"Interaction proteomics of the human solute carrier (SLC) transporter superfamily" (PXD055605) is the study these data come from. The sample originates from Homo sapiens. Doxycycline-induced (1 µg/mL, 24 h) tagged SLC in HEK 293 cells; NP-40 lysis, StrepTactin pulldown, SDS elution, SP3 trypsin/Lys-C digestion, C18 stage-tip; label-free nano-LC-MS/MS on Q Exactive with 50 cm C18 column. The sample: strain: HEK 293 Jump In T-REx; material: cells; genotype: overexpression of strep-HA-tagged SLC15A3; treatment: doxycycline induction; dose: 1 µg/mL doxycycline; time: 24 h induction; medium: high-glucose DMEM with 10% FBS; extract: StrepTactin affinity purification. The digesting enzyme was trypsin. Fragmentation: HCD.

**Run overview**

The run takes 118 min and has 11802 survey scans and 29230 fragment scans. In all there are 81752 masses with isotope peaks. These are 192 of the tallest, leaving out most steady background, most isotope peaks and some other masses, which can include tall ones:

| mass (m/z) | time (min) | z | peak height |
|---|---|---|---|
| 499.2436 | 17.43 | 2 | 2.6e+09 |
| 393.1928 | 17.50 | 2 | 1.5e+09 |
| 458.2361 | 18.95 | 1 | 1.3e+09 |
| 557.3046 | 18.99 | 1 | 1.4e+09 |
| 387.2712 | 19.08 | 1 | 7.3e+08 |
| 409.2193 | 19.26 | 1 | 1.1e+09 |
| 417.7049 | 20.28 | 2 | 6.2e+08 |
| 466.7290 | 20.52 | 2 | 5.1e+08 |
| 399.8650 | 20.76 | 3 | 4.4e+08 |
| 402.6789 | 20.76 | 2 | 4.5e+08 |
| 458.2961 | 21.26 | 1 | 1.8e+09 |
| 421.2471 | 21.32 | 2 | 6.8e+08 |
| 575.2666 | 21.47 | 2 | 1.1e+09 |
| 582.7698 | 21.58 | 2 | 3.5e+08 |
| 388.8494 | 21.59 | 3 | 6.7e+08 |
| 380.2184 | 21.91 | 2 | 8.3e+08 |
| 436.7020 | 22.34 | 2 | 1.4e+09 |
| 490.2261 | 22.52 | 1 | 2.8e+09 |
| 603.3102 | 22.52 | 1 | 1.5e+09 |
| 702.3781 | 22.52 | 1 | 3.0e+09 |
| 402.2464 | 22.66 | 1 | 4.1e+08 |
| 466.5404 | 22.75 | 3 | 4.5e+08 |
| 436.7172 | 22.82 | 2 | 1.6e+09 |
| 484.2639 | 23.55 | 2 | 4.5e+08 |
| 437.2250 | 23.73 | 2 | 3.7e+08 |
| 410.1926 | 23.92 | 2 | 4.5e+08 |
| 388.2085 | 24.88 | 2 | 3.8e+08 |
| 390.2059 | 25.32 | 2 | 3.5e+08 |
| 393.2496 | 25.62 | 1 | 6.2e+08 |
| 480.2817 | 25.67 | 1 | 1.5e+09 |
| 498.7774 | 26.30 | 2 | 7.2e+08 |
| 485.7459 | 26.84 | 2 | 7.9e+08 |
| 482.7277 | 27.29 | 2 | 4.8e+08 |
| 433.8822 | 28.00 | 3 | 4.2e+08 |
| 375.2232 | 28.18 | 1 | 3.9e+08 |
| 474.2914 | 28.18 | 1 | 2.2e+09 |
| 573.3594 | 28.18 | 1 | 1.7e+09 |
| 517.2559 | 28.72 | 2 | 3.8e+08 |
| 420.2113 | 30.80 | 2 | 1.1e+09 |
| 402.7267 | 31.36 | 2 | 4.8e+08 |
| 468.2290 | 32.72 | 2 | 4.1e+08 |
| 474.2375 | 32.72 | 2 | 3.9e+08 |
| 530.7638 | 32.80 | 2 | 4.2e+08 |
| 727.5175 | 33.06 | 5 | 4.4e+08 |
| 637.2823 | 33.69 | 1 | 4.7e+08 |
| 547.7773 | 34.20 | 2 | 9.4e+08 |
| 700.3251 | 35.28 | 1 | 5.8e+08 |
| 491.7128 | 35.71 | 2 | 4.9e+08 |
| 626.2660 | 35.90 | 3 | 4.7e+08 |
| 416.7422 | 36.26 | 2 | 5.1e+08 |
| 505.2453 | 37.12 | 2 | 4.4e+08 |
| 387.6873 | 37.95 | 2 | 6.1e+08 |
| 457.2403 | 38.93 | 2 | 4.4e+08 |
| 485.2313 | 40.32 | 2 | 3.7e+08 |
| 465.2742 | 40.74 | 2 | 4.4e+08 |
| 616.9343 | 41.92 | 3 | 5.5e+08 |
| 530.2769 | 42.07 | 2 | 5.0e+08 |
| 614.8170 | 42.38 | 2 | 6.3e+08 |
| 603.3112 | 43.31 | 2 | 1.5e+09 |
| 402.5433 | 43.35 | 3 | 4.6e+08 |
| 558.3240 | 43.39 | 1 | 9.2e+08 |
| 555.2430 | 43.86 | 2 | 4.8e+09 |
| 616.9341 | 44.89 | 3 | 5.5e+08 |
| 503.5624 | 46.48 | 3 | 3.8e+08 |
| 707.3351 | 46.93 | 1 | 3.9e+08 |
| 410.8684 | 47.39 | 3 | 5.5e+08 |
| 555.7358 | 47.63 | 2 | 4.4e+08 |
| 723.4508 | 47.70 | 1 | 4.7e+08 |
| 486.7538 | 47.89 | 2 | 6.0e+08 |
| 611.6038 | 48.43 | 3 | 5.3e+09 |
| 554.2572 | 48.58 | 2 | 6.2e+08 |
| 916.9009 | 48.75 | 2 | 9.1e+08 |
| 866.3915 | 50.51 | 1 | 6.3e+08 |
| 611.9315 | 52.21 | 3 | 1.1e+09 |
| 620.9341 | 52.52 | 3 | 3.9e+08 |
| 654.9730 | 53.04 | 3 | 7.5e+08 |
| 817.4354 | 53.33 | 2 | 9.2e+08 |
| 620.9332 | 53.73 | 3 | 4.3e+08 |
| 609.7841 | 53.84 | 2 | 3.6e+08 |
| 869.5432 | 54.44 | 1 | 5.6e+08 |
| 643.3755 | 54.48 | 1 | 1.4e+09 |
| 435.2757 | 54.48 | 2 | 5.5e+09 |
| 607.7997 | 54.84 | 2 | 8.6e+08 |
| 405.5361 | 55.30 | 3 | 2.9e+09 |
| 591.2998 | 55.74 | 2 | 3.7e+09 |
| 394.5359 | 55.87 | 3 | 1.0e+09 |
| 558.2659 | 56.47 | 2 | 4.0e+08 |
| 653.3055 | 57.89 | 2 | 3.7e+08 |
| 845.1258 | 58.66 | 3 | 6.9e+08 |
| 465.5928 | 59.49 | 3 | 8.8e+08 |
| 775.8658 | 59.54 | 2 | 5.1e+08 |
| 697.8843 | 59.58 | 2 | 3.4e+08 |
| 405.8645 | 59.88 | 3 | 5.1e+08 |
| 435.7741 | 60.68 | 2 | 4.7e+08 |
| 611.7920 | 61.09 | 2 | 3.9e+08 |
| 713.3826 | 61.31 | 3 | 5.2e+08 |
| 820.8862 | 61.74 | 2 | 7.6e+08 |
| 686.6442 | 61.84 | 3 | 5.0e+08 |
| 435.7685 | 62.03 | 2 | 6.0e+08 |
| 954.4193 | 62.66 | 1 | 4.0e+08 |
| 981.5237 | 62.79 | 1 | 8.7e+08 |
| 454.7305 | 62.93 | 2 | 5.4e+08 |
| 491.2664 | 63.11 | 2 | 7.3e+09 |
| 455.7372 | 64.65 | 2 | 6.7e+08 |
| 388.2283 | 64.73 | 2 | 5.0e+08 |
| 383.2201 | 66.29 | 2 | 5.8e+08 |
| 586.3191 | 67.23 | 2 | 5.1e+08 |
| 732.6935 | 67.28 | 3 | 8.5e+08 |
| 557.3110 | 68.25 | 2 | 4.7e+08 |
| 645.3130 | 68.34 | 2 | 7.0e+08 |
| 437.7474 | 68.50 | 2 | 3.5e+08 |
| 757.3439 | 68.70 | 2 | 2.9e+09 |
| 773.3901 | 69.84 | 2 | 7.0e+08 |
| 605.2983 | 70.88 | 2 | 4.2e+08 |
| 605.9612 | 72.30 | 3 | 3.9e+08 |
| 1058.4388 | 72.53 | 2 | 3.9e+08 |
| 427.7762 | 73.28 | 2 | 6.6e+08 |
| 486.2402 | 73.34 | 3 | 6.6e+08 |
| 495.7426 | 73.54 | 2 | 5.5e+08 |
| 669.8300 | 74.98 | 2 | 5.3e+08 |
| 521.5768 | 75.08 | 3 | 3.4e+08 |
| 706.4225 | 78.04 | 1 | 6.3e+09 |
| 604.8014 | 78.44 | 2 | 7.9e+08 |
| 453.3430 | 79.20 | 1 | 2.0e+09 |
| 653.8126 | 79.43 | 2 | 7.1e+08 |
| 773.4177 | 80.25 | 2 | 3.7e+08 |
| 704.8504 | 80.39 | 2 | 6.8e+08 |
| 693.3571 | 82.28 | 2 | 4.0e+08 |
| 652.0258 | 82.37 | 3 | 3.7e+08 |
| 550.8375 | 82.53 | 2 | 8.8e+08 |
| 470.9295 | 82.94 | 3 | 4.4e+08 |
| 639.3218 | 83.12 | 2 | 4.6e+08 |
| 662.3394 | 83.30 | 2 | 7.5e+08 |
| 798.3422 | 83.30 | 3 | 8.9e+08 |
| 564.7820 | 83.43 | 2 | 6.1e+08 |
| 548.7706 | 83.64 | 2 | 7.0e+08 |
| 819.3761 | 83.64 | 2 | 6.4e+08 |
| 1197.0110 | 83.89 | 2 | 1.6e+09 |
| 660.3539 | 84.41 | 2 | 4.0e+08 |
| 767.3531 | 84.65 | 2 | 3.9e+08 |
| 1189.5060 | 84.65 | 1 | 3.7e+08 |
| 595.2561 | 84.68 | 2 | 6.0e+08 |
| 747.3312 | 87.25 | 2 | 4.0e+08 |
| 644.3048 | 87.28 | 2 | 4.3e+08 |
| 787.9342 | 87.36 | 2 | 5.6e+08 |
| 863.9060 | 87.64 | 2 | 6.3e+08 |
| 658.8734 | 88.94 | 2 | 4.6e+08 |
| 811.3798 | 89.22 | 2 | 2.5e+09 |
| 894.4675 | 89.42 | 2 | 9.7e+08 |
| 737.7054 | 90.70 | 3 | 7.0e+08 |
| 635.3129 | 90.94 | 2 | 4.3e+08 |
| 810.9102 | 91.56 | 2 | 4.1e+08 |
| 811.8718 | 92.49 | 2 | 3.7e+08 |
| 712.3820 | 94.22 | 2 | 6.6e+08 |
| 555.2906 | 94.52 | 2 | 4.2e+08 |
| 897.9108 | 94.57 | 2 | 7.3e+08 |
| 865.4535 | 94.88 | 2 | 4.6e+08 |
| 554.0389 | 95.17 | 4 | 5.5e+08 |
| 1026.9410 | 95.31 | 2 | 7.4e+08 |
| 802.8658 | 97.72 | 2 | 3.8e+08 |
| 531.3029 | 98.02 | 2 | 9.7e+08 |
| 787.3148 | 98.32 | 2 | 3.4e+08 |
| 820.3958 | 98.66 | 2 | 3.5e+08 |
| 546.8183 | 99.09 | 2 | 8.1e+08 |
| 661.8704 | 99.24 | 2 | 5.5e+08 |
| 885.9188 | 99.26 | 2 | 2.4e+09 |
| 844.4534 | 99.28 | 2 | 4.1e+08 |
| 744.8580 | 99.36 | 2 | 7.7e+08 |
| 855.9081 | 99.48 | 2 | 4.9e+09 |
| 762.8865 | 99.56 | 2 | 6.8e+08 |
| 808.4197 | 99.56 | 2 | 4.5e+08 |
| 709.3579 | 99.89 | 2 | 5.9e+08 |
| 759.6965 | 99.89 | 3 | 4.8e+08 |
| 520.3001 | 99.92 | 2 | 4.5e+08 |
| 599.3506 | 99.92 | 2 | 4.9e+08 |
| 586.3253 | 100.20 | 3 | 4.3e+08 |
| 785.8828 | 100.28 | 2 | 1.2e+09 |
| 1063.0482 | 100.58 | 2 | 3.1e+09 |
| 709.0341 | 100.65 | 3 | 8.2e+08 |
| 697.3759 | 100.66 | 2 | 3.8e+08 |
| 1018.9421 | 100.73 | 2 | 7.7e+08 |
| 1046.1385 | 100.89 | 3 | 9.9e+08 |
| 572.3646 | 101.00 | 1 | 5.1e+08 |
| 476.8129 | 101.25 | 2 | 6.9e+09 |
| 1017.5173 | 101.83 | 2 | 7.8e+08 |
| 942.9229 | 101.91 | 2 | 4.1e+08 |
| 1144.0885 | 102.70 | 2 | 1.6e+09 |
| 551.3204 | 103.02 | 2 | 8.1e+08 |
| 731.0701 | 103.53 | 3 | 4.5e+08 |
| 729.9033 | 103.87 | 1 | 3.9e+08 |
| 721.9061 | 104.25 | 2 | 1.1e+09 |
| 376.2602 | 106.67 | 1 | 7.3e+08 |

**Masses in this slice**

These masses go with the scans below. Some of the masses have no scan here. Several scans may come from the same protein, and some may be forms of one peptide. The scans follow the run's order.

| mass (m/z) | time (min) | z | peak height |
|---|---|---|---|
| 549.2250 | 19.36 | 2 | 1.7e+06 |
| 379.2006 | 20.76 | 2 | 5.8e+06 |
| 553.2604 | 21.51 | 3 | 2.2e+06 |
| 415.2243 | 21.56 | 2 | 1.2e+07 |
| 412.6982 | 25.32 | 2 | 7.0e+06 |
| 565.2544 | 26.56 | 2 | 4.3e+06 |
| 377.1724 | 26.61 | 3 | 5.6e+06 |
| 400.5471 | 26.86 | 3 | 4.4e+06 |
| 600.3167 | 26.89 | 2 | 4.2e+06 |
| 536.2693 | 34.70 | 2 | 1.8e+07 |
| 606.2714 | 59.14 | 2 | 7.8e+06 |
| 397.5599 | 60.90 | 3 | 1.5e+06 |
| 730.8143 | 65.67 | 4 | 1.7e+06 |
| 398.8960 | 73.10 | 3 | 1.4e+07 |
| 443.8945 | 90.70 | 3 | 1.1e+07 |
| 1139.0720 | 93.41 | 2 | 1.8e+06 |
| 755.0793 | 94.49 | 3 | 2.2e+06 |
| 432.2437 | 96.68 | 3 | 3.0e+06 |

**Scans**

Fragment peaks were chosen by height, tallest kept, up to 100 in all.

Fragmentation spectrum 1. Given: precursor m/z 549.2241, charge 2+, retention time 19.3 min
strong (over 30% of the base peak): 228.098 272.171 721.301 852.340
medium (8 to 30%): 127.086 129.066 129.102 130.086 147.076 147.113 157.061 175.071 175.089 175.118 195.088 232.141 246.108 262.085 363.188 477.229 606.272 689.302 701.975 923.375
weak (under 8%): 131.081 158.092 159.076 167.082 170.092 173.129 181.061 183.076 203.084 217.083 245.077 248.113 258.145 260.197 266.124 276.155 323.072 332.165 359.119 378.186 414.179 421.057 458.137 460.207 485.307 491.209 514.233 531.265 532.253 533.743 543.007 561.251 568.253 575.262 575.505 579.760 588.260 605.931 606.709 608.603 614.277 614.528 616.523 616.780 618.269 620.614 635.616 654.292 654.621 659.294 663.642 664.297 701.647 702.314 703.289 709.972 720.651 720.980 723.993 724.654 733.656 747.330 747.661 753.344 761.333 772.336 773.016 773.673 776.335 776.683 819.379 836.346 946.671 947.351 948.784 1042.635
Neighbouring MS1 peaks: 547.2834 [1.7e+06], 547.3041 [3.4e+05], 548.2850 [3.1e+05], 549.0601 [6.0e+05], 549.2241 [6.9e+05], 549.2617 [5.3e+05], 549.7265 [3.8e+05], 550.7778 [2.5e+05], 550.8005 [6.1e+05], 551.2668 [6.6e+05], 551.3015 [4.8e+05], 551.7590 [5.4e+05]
First choice: SSAMDENSEK
Estimated probability: 99%
From: Proteinase-activated receptor 2 (F2RL1, P55085)
Annotation: y1 at 147.113, y2 at 276.155, y3 at 363.188, y4 at 477.229, y5 at 606.272, y6 at 721.301, y7 at 852.340, y8 at 923.375, b2 at 175.071, b3 at 246.108, y1-H2O at 129.102, y1-NH3 at 130.086, y2-H2O at 258.145, y4-NH3 at 460.207, y5-H2O at 588.260, y6-H2O at 703.289, b2-H2O at 157.061, b3-H2O at 228.098, a2 at 147.076, int DEN at 359.119

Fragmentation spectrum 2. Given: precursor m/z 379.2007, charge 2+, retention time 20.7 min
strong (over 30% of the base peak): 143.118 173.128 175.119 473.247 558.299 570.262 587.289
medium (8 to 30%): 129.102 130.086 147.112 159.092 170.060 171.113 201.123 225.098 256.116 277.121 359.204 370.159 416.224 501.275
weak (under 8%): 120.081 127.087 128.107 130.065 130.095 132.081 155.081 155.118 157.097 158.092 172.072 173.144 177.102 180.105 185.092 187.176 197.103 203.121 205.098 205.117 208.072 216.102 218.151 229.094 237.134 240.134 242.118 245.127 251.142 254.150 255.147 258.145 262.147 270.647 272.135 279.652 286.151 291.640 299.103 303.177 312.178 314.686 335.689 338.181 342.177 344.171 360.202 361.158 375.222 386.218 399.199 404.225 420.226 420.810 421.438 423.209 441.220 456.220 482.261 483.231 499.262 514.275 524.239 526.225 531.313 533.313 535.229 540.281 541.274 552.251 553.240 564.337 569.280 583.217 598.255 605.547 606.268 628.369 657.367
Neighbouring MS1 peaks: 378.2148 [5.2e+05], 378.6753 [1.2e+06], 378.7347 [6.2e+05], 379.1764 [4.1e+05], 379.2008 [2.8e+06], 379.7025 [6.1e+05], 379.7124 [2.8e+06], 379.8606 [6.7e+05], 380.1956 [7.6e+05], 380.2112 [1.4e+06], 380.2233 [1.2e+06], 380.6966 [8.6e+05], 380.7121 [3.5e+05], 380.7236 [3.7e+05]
First choice: GINGGPSR
Estimated probability: 99%
From: Ataxin-2-like protein (ATXN2L, Q8WWM7)
Annotation: y1 at 175.119, y3 at 359.204, y4 at 416.224, y5 at 473.247, y6 at 587.289, b2 at 171.113, b4 at 342.177, b5 at 399.199, y1-NH3 at 158.092, y2-NH3 at 245.127, y5-NH3 at 456.220, y6-H2O at 569.280, y6-NH3 at 570.262, a2 at 143.118, int NGG at 229.094
Probably co-isolated: TVGPTQR (2+), giving b2 at 201.123, b3 at 258.145, y2 at 303.177, y3 at 404.225, y4 at 501.275, y5 at 558.299, y6 at 657.367

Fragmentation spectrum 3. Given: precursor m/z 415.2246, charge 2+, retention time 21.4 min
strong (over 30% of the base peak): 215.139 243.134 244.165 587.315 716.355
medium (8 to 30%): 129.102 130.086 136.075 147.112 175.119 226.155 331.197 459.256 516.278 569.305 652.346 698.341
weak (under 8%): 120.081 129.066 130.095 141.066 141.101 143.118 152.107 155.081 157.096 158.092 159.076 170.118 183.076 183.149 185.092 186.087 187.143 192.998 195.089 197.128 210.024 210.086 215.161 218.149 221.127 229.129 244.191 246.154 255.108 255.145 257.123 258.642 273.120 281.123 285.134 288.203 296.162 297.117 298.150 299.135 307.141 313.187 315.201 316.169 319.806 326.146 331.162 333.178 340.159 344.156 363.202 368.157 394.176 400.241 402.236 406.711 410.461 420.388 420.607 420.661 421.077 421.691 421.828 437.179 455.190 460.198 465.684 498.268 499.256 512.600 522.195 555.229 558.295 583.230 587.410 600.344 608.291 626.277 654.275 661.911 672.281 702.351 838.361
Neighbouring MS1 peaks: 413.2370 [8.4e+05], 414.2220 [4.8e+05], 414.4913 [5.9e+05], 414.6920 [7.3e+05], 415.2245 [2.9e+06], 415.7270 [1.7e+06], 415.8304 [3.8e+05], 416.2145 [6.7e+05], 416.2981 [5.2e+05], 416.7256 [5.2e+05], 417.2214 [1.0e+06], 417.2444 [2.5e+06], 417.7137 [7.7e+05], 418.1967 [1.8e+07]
First choice: LEAGGASPK
Estimated probability: 99%
From: Uncharacterized protein C6orf47 (C6orf47, O95873)
Annotation: y1 at 147.112, y2 at 244.165, y3 at 331.197, y4 at 402.236, y5 at 459.256, y6 at 516.278, y6(2+) at 258.642, y7 at 587.315, y8 at 716.355, b2 at 243.134, y1-H2O at 129.102, y1-NH3 at 130.086, y2-H2O at 226.155, y3-H2O at 313.187, y5-H2O(2+) at 221.127, y6-H2O at 498.268, y7-H2O at 569.305, y8-H2O at 698.341, b3-H2O at 296.162, a2 at 215.139, p-NH3(2+) at 406.711, int AG at 129.066, int AS-H2O at 141.066, int SP-CO at 157.096, int AS at 159.076, int SP at 185.092, int AGG at 186.087, int AGGA at 257.123, int GGAS at 273.120

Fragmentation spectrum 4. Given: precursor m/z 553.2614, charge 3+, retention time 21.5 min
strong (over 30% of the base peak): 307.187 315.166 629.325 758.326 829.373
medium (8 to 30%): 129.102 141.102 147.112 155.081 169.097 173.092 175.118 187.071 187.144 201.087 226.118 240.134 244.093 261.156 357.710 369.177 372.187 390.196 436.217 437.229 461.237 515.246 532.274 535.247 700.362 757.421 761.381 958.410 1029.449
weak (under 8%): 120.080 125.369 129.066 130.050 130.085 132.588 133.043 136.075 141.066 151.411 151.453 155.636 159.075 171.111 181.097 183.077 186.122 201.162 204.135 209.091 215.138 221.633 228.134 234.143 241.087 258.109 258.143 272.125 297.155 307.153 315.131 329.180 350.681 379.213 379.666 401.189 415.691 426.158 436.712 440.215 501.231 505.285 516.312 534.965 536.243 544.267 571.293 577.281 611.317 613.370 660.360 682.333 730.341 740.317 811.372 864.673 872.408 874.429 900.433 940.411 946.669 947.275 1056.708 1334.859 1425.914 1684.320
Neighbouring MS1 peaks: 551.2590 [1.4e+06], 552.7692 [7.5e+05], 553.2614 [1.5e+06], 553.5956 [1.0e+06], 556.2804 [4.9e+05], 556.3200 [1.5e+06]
First choice: KEAGEGGEAEAPAAEGGK
Estimated probability: 99%
From: Myristoylated alanine-rich C-kinase substrate (MARCKS, P29966)
Annotation: y1 at 147.112, y2 at 204.135, y3 at 261.156, y4 at 390.196, y5 at 461.237, y6 at 532.274, y7 at 629.325, y7(2+) at 315.166, y8 at 700.362, y8(2+) at 350.681, y10 at 900.433, b2 at 258.143, b3 at 329.180, b5 at 515.246, b8 at 758.326, b8(2+) at 379.666, b9 at 829.373, b10 at 958.410, b11 at 1029.449, y1-H2O at 129.102, y1-NH3 at 130.085, y2-H2O at 186.122, y4-H2O at 372.187, y7-H2O at 611.317, y12-NH3(2+) at 535.247, b2-H2O at 240.134, b4-NH3 at 369.177, b8-H2O at 740.317, b9-H2O at 811.372, b10-H2O at 940.411, a8 at 730.341, int AG at 129.066, int AP-CO at 141.102, int GE-CO at 159.075, int AP at 169.097, int EA-CO at 173.092, int EA-H2O at 183.077, int GE at 187.071, int EA at 201.087, int GEG at 244.093, int EAG at 258.109, int AEA at 272.125, int AGEG at 315.131

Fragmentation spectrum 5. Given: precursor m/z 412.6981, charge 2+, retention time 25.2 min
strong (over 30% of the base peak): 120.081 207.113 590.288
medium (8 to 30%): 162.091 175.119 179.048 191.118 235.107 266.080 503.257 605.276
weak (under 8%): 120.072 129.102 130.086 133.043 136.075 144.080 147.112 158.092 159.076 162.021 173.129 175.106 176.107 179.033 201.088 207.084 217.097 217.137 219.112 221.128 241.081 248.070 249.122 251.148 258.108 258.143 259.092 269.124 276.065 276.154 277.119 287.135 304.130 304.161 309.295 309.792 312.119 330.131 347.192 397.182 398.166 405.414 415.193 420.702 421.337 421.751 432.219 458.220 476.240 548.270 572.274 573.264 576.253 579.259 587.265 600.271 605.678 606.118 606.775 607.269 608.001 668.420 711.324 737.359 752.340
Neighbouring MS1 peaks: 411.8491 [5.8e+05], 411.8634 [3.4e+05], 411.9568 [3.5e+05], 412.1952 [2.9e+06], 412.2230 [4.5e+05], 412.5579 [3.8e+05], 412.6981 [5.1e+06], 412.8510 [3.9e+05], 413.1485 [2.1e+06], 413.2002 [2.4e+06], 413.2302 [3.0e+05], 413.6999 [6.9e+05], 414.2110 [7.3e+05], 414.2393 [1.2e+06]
First choice: SFSAQER
Estimated probability: 99%
From: StAR-related lipid transfer protein 3 (STARD3, Q14849)
Annotation: y1 at 175.119, y2 at 304.161, y3 at 432.219, y4 at 503.257, y5 at 590.288, y6 at 737.359, b2 at 235.107, y1-NH3 at 158.092, y2-NH3 at 287.135, y3-NH3 at 415.193, y5-H2O at 572.274, y5-NH3 at 573.264, b2-H2O at 217.097, b3-H2O at 304.130, a2 at 207.113, int SA at 159.076, int QE at 258.108, imm F at 120.081

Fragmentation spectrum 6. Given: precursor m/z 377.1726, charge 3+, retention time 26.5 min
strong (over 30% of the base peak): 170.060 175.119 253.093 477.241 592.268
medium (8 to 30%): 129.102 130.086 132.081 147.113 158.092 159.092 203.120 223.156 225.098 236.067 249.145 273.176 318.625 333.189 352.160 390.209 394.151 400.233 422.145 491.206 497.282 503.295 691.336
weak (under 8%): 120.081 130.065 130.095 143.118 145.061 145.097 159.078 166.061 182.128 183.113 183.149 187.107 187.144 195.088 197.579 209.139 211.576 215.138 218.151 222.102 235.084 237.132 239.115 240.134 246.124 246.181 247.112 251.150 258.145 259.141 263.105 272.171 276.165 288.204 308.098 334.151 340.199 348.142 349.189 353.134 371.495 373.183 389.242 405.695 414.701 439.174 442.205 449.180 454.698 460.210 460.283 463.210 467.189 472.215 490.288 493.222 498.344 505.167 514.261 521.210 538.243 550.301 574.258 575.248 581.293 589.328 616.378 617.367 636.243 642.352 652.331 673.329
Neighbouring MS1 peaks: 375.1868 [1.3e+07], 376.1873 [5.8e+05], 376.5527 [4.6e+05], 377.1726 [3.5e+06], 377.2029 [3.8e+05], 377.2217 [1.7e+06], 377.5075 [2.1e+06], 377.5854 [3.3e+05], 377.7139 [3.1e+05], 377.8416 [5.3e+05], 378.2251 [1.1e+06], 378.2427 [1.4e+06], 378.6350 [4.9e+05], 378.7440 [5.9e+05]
First choice: WDHVDSGGTR
Estimated probability: 99%
From: Uncharacterized protein C6orf47 (C6orf47, O95873)
Annotation: y1 at 175.119, y2 at 276.165, y3 at 333.189, y4 at 390.209, y5 at 477.241, y6 at 592.268, y7 at 691.336, y8(2+) at 414.701, y9(2+) at 472.215, b3 at 439.174, b4 at 538.243, y1-NH3 at 158.092, y2-NH3 at 259.141, y4-NH3 at 373.183, y5-NH3 at 460.210, y6-H2O at 574.258, y7-H2O at 673.329, y8-H2O(2+) at 405.695, y9-H2O(2+) at 463.210, p-NH3(3+) at 371.495, int DHV at 352.160, int DHVD at 467.189, imm W at 159.092

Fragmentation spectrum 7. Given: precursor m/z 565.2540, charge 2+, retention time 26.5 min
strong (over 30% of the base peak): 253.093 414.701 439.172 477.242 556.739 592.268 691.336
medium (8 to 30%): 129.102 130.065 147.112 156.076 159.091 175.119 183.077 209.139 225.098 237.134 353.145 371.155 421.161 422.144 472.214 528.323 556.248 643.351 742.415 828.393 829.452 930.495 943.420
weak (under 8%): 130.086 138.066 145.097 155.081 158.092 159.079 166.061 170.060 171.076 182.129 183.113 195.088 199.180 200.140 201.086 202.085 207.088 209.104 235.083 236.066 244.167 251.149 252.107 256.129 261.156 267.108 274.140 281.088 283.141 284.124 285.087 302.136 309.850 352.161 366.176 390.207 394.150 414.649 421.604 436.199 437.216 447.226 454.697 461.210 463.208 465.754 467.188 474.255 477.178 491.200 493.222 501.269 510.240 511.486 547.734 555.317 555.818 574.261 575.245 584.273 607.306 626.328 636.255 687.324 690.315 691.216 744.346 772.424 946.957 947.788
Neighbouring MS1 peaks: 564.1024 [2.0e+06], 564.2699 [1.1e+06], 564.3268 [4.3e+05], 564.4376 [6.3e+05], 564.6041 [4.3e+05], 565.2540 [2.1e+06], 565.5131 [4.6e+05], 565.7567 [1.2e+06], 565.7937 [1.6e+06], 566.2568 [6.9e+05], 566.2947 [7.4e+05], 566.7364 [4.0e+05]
Same neutral mass as scan 6, at another charge and at about the same time. Recurring here: scan 6's b3, y1, y4, y5, y6, y7, y8(2+) and y9(2+).
First choice: WDHVDSGGTR
Estimated probability: 99%
From: Uncharacterized protein C6orf47 (C6orf47, O95873)
Annotation: y1 at 175.119, y4 at 390.207, y5 at 477.242, y6 at 592.268, y7 at 691.336, y8 at 828.393, y8(2+) at 414.701, y9 at 943.420, y9(2+) at 472.214, b3 at 439.172, y1-NH3 at 158.092, y6-H2O at 574.261, y6-NH3 at 575.245, y9-H2O(2+) at 463.208, b3-H2O at 421.161, p-H2O(2+) at 556.248, p-NH3(2+) at 556.739, int HV-CO at 209.139, int DH-CO at 225.098, int HV at 237.134, int DH at 253.093, int VDS-H2O at 284.124, int VDS at 302.136, int DHV at 352.161, int DHVD at 467.188, imm W at 159.091

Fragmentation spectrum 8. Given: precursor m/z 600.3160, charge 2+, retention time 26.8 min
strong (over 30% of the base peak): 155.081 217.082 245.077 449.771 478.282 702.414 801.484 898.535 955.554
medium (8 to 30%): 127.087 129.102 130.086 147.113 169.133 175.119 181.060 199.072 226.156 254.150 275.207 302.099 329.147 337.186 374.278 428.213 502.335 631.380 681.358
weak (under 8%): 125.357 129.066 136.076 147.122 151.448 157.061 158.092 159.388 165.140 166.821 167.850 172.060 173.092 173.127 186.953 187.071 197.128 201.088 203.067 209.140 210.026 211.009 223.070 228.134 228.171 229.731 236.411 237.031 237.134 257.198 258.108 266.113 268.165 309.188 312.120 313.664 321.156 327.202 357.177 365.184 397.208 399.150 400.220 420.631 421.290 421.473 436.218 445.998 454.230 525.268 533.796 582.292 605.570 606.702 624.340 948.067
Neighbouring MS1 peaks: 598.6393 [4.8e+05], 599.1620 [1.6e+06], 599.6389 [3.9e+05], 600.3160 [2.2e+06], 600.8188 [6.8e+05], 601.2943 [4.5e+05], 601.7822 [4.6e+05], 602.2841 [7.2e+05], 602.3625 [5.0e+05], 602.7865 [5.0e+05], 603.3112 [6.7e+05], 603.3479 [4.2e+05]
First choice: DEGPVAEQVKK
Estimated probability: 99%
From: Ataxin-2-like protein (ATXN2L, Q8WWM7)
Annotation: y1 at 147.113, y2 at 275.207, y3 at 374.278, y4 at 502.335, y5 at 631.380, y6 at 702.414, y7 at 801.484, y8 at 898.535, y8(2+) at 449.771, y9 at 955.554, y9(2+) at 478.282, b2 at 245.077, b3 at 302.099, b4 at 399.150, y1-H2O at 129.102, y1-NH3 at 130.086, y2-H2O at 257.198, y10-H2O(2+) at 533.796, a2 at 217.082, int GP-CO at 127.087, int GP at 155.081, int PV-CO at 169.133, int AE-CO at 173.092, int EG at 187.071, int PV at 197.128, int AE at 201.088, int QV at 228.134, int VK at 228.171, int GPV at 254.150, int EQ at 258.108, int PVA at 268.165, int AEQ at 329.147, int EQV at 357.177, int PVAE at 397.208, int VAEQ at 428.213, int PVAEQ at 525.268

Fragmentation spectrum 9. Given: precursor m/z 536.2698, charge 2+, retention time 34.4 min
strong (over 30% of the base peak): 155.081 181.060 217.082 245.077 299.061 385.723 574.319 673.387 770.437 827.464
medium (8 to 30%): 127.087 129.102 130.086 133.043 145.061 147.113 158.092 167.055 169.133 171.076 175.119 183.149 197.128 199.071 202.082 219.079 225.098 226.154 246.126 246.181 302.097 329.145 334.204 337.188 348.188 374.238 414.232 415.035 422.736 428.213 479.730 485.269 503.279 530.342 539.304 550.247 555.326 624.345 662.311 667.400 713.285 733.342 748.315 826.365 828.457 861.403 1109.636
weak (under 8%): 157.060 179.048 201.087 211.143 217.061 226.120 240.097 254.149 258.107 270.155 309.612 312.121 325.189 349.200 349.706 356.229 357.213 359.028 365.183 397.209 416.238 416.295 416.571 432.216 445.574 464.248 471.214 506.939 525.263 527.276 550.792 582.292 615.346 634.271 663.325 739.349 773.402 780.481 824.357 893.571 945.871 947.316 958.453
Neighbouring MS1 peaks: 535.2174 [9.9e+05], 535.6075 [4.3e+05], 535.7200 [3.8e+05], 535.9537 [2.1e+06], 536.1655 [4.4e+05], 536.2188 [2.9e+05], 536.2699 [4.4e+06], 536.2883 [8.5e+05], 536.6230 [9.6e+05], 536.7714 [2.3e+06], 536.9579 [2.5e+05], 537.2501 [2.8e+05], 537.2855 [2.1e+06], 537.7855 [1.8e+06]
Compared with scan 8, the neutral mass is about 128.09 Da lighter. Recurring here: that scan's b2, b3 and y1. Moved by the same mass: scan 8's y3 to 246.181 (y2 here), y4 to 374.238 (y3 here), y5 to 503.279 (y4 here), y6 to 574.319 (y5 here), y7 to 673.387 (y6 here).
First choice: DEGPVAEQVK
Estimated probability: 99%
From: Ataxin-2-like protein (ATXN2L, Q8WWM7)
Annotation: y1 at 147.113, y2 at 246.181, y3 at 374.238, y4 at 503.279, y5 at 574.319, y6 at 673.387, y7 at 770.437, y7(2+) at 385.723, y8 at 827.464, y8(2+) at 414.232, b2 at 245.077, b3 at 302.097, b8 at 826.365, y1-H2O at 129.102, y1-NH3 at 130.086, y3-H2O at 356.229, y3-NH3 at 357.213, y4-H2O at 485.269, a2 at 217.082, int GPV at 254.149, int GPVA at 325.189, int AEQ at 329.145, int PVAE at 397.209, int VAEQ at 428.213, int PVAEQ at 525.263

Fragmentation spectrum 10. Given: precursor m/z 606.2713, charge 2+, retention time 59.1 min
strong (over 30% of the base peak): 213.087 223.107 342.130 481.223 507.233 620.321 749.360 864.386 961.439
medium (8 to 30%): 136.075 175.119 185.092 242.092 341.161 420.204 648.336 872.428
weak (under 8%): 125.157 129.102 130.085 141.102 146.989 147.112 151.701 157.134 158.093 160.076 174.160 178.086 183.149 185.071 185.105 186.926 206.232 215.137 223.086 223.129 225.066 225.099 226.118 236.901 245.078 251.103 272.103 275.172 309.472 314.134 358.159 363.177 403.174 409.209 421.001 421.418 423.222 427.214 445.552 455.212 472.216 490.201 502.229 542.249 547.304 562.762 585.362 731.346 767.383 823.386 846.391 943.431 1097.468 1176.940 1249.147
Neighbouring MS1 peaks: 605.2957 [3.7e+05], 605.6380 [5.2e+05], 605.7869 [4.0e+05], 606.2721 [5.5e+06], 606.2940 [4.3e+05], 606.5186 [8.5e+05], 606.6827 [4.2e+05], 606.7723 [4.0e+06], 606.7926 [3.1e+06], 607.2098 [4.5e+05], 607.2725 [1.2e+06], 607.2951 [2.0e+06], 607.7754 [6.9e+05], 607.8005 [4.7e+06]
First choice: unidentified

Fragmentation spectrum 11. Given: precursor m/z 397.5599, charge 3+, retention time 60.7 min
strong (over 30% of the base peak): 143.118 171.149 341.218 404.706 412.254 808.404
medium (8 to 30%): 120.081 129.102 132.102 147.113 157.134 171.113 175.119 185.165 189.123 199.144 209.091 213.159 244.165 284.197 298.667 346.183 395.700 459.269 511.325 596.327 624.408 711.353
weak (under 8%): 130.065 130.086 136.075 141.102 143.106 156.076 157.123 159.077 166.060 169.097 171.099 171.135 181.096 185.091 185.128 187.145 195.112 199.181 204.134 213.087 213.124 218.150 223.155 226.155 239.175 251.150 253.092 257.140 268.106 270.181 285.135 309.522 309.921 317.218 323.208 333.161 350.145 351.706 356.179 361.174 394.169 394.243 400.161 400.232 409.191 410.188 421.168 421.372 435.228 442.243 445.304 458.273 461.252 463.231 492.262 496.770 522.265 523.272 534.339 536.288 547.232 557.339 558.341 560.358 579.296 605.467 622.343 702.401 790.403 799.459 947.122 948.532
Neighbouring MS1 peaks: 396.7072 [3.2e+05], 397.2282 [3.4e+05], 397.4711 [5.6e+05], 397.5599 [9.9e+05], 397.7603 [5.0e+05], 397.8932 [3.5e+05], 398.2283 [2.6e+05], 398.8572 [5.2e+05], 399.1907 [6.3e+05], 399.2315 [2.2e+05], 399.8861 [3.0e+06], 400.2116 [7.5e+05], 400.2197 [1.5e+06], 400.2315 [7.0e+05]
First choice: VVALPDHLGNR
Estimated probability: 99%
From: Telomere length regulation protein TEL2 homolog (TELO2, Q9Y4R8)
Annotation: y1 at 175.119, y3 at 346.183, y4 at 459.269, y5 at 596.327, y5(2+) at 298.667, y6 at 711.353, y6(2+) at 356.179, y7 at 808.404, y7(2+) at 404.706, y8(2+) at 461.252, y9(2+) at 496.770, b2 at 199.144, b3 at 270.181, y4-NH3 at 442.243, y5-NH3 at 579.296, y7-H2O at 790.403, y7-H2O(2+) at 395.700, a2 at 171.149, int VAL at 284.197, int PDH at 350.145, int LPDH at 463.231

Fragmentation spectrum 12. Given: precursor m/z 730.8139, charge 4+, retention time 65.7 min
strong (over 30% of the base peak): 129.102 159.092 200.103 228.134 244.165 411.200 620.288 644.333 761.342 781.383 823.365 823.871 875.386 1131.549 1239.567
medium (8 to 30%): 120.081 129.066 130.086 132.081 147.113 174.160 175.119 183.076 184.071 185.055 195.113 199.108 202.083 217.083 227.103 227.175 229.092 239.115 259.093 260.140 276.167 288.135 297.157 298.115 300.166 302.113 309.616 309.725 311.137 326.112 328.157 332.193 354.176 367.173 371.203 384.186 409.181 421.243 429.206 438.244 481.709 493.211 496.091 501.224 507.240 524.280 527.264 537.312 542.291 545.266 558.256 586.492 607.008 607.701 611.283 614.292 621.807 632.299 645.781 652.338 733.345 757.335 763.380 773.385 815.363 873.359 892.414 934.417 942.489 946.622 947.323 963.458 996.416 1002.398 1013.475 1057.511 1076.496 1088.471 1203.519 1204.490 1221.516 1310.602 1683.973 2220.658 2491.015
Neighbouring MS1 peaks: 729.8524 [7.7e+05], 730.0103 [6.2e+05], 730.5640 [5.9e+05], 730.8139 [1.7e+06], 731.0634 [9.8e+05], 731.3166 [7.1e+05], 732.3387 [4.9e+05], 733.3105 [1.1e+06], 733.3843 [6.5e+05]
First choice: RVDSSSENSGSDWDSAPETMEDVGHPK with an M+1 precursor
Estimated probability: 99%
From: Uncharacterized protein C6orf47 (C6orf47, O95873)
Annotation: y1 at 147.113, y2 at 244.165, y4 at 438.244, y5 at 537.312, y6 at 652.338, y7 at 781.383, y9 at 1013.475, y9(2+) at 507.240, y11 at 1239.567, y11(2+) at 620.288, y12 at 1310.602, b3 at 371.203, b5 at 545.266, b6 at 632.299, b7 at 761.342, b8 at 875.386, b9(2+) at 481.709, y1-H2O at 129.102, y1-NH3 at 130.086, y7-H2O at 763.380, y11-H2O(2+) at 611.283, b2-NH3(2+) at 120.081, b3-NH3 at 354.176, b5-H2O at 527.264, b6-H2O at 614.292, b10-H2O(2+) at 501.224, b11-H2O at 1088.471, a7 at 733.345, int DVGH at 409.181, imm W at 159.092

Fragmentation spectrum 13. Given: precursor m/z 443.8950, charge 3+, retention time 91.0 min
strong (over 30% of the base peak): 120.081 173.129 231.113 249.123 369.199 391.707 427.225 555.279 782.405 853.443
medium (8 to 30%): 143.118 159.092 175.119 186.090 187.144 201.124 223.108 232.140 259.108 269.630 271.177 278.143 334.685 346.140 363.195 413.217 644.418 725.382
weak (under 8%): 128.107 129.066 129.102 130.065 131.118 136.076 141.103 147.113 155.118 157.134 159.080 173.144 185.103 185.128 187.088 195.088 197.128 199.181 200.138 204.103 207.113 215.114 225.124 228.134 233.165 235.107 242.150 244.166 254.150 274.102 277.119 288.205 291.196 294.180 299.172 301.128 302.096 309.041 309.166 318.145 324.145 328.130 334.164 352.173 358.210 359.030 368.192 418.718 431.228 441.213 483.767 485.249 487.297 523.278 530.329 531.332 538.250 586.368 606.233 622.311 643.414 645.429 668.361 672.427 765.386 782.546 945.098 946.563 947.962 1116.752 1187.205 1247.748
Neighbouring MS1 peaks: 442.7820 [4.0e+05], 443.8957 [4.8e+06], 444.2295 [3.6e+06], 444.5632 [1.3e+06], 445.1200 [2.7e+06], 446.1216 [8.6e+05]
First choice: EFSLAGGIWHGR
Estimated probability: 99%
From: Ataxin-2-like protein (ATXN2L, Q8WWM7)
Annotation: y1 at 175.119, y2 at 232.140, y3 at 369.199, y3(2+) at 185.103, y4 at 555.279, y4(2+) at 278.143, y5 at 668.361, y5(2+) at 334.685, y6 at 725.382, y6(2+) at 363.195, y7 at 782.405, y7(2+) at 391.707, y8 at 853.443, y8(2+) at 427.225, y9(2+) at 483.767, b2 at 277.119, y2-NH3 at 215.114, y3-NH3 at 352.173, y4-NH3 at 538.250, y4-NH3(2+) at 269.630, y7-NH3 at 765.386, b2-H2O at 259.108, b3-H2O at 346.140, a2 at 249.123, int AG at 129.066, int LA-CO at 157.134, int SL-CO at 173.129, int LA at 185.128, int HG at 195.088, int SL at 201.124, int FS-CO at 207.113, int GGI at 228.134, int FS at 235.107, int LAG at 242.150, int LAGG at 299.172, int WH at 324.145, imm F at 120.081, imm W at 159.092

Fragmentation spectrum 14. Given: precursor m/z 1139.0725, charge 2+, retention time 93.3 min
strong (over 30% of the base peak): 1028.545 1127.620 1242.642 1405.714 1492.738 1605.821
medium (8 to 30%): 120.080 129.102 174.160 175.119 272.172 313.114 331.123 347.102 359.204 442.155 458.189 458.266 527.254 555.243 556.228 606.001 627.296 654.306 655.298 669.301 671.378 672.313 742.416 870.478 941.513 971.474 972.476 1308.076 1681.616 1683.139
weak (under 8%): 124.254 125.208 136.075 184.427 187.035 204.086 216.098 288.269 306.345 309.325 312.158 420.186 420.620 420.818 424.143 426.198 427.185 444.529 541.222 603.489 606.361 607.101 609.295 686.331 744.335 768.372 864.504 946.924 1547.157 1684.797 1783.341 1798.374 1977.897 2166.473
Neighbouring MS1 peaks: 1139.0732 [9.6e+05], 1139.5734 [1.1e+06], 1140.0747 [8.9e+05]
First choice: VEDNTLISYDVSAGAAGGVVSPR
Estimated probability: 99%
From: StAR-related lipid transfer protein 3 (STARD3, Q14849)
Annotation: y1 at 175.119, y2 at 272.172, y3 at 359.204, y4 at 458.266, y7 at 671.378, y8 at 742.416, y10 at 870.478, y11 at 941.513, y12 at 1028.545, y13 at 1127.620, y14 at 1242.642, y15 at 1405.714, y16 at 1492.738, y17 at 1605.821, b4 at 458.189, b6 at 672.313, b5-H2O at 541.222, b6-H2O at 654.306, b6-NH3 at 655.298, b7-NH3 at 768.372, int NT at 216.098, int DNT-H2O at 313.114, int DNT at 331.123, imm Y at 136.075

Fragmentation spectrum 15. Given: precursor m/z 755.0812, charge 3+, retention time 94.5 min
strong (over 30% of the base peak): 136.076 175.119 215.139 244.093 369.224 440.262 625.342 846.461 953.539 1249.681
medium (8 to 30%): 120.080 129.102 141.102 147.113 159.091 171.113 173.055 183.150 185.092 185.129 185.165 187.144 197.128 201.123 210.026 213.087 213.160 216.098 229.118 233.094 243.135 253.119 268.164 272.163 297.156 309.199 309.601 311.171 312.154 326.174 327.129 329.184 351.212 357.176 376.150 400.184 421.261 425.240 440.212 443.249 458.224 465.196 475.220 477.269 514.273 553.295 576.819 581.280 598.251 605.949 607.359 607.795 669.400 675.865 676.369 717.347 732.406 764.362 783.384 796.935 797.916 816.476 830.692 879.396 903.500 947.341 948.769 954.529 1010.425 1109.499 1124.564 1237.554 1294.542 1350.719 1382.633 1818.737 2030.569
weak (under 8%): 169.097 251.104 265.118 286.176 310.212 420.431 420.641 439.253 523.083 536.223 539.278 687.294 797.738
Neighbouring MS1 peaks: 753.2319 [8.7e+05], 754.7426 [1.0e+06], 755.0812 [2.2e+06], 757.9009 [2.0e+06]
First choice: unassigned

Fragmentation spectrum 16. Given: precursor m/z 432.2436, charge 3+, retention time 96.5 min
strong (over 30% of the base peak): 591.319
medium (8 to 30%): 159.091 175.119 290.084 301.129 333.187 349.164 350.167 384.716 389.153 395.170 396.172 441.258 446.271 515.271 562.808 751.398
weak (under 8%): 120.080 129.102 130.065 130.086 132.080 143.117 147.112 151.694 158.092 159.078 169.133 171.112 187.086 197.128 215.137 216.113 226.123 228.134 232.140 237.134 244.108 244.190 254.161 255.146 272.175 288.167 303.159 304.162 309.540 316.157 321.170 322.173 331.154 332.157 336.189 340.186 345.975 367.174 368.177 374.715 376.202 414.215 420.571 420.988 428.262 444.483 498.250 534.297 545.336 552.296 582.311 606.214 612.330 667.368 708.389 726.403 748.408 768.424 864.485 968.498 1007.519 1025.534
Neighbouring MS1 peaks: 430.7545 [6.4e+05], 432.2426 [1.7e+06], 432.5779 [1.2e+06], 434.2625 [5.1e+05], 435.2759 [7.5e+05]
First choice: LGGWLPRPWGR
Estimated probability: 99%
From: Uncharacterized protein C6orf47 (C6orf47, O95873)
Annotation: y1 at 175.119, y2 at 232.140, y4 at 515.271, y5(2+) at 336.189, y6 at 768.424, y6(2+) at 384.716, y7(2+) at 441.258, y8(2+) at 534.297, y9(2+) at 562.808, y10(2+) at 591.319, b2 at 171.112, b3 at 228.134, b4 at 414.215, y1-NH3 at 158.092, y4-NH3 at 498.250, y6-NH3 at 751.398, y6-NH3(2+) at 376.202, y7-NH3 at 864.485, b10-NH3(2+) at 552.296, a2 at 143.117, int GW-CO at 216.113, int GW at 244.108, int PR at 254.161, int GGW at 301.129, imm W at 159.091

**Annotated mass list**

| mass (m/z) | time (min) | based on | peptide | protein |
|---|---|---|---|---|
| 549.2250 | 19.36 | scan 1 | SSAMDENSEK | F2RL1 |
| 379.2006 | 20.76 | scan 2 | GINGGPSR | ATXN2L |
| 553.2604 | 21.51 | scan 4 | KEAGEGGEAEAPAAEGGK | MARCKS |
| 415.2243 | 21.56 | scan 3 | LEAGGASPK | C6orf47 |
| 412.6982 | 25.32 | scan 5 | SFSAQER | STARD3 |
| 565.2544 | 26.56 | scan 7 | WDHVDSGGTR | C6orf47 |
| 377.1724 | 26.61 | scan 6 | WDHVDSGGTR | C6orf47 |
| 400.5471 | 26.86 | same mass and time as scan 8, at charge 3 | DEGPVAEQVKK | ATXN2L |
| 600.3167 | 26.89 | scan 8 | DEGPVAEQVKK | ATXN2L |
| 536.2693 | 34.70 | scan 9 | DEGPVAEQVK | ATXN2L |
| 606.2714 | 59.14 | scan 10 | no label | - |
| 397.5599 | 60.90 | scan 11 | VVALPDHLGNR | TELO2 |
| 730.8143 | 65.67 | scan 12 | RVDSSSENSGSDWDSAPETMEDVGHPK with an M+1 precursor | C6orf47 |
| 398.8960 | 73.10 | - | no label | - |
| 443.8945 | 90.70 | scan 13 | EFSLAGGIWHGR | ATXN2L |
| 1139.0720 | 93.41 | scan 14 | VEDNTLISYDVSAGAAGGVVSPR | STARD3 |
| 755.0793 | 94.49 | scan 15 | no label | - |
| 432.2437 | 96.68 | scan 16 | LGGWLPRPWGR | C6orf47 |

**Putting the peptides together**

- Scans 2, 8, 9 and 13: 4 peptides of Ataxin-2-like protein (ATXN2L, Q8WWM7). These scans cover residues 400-407, 646-656 and 1048-1059 of its 1075 residues.
- Scans 3, 6, 7, 12 and 16: 4 peptides of Uncharacterized protein C6orf47 (C6orf47, O95873). These scans cover residues 6-16, 31-57, 106-114 and 117-126 of its 294 residues.
- Scans 5 and 14: 2 peptides of StAR-related lipid transfer protein 3 (STARD3, Q14849). These scans cover residues 230-236 and 323-345 of its 445 residues.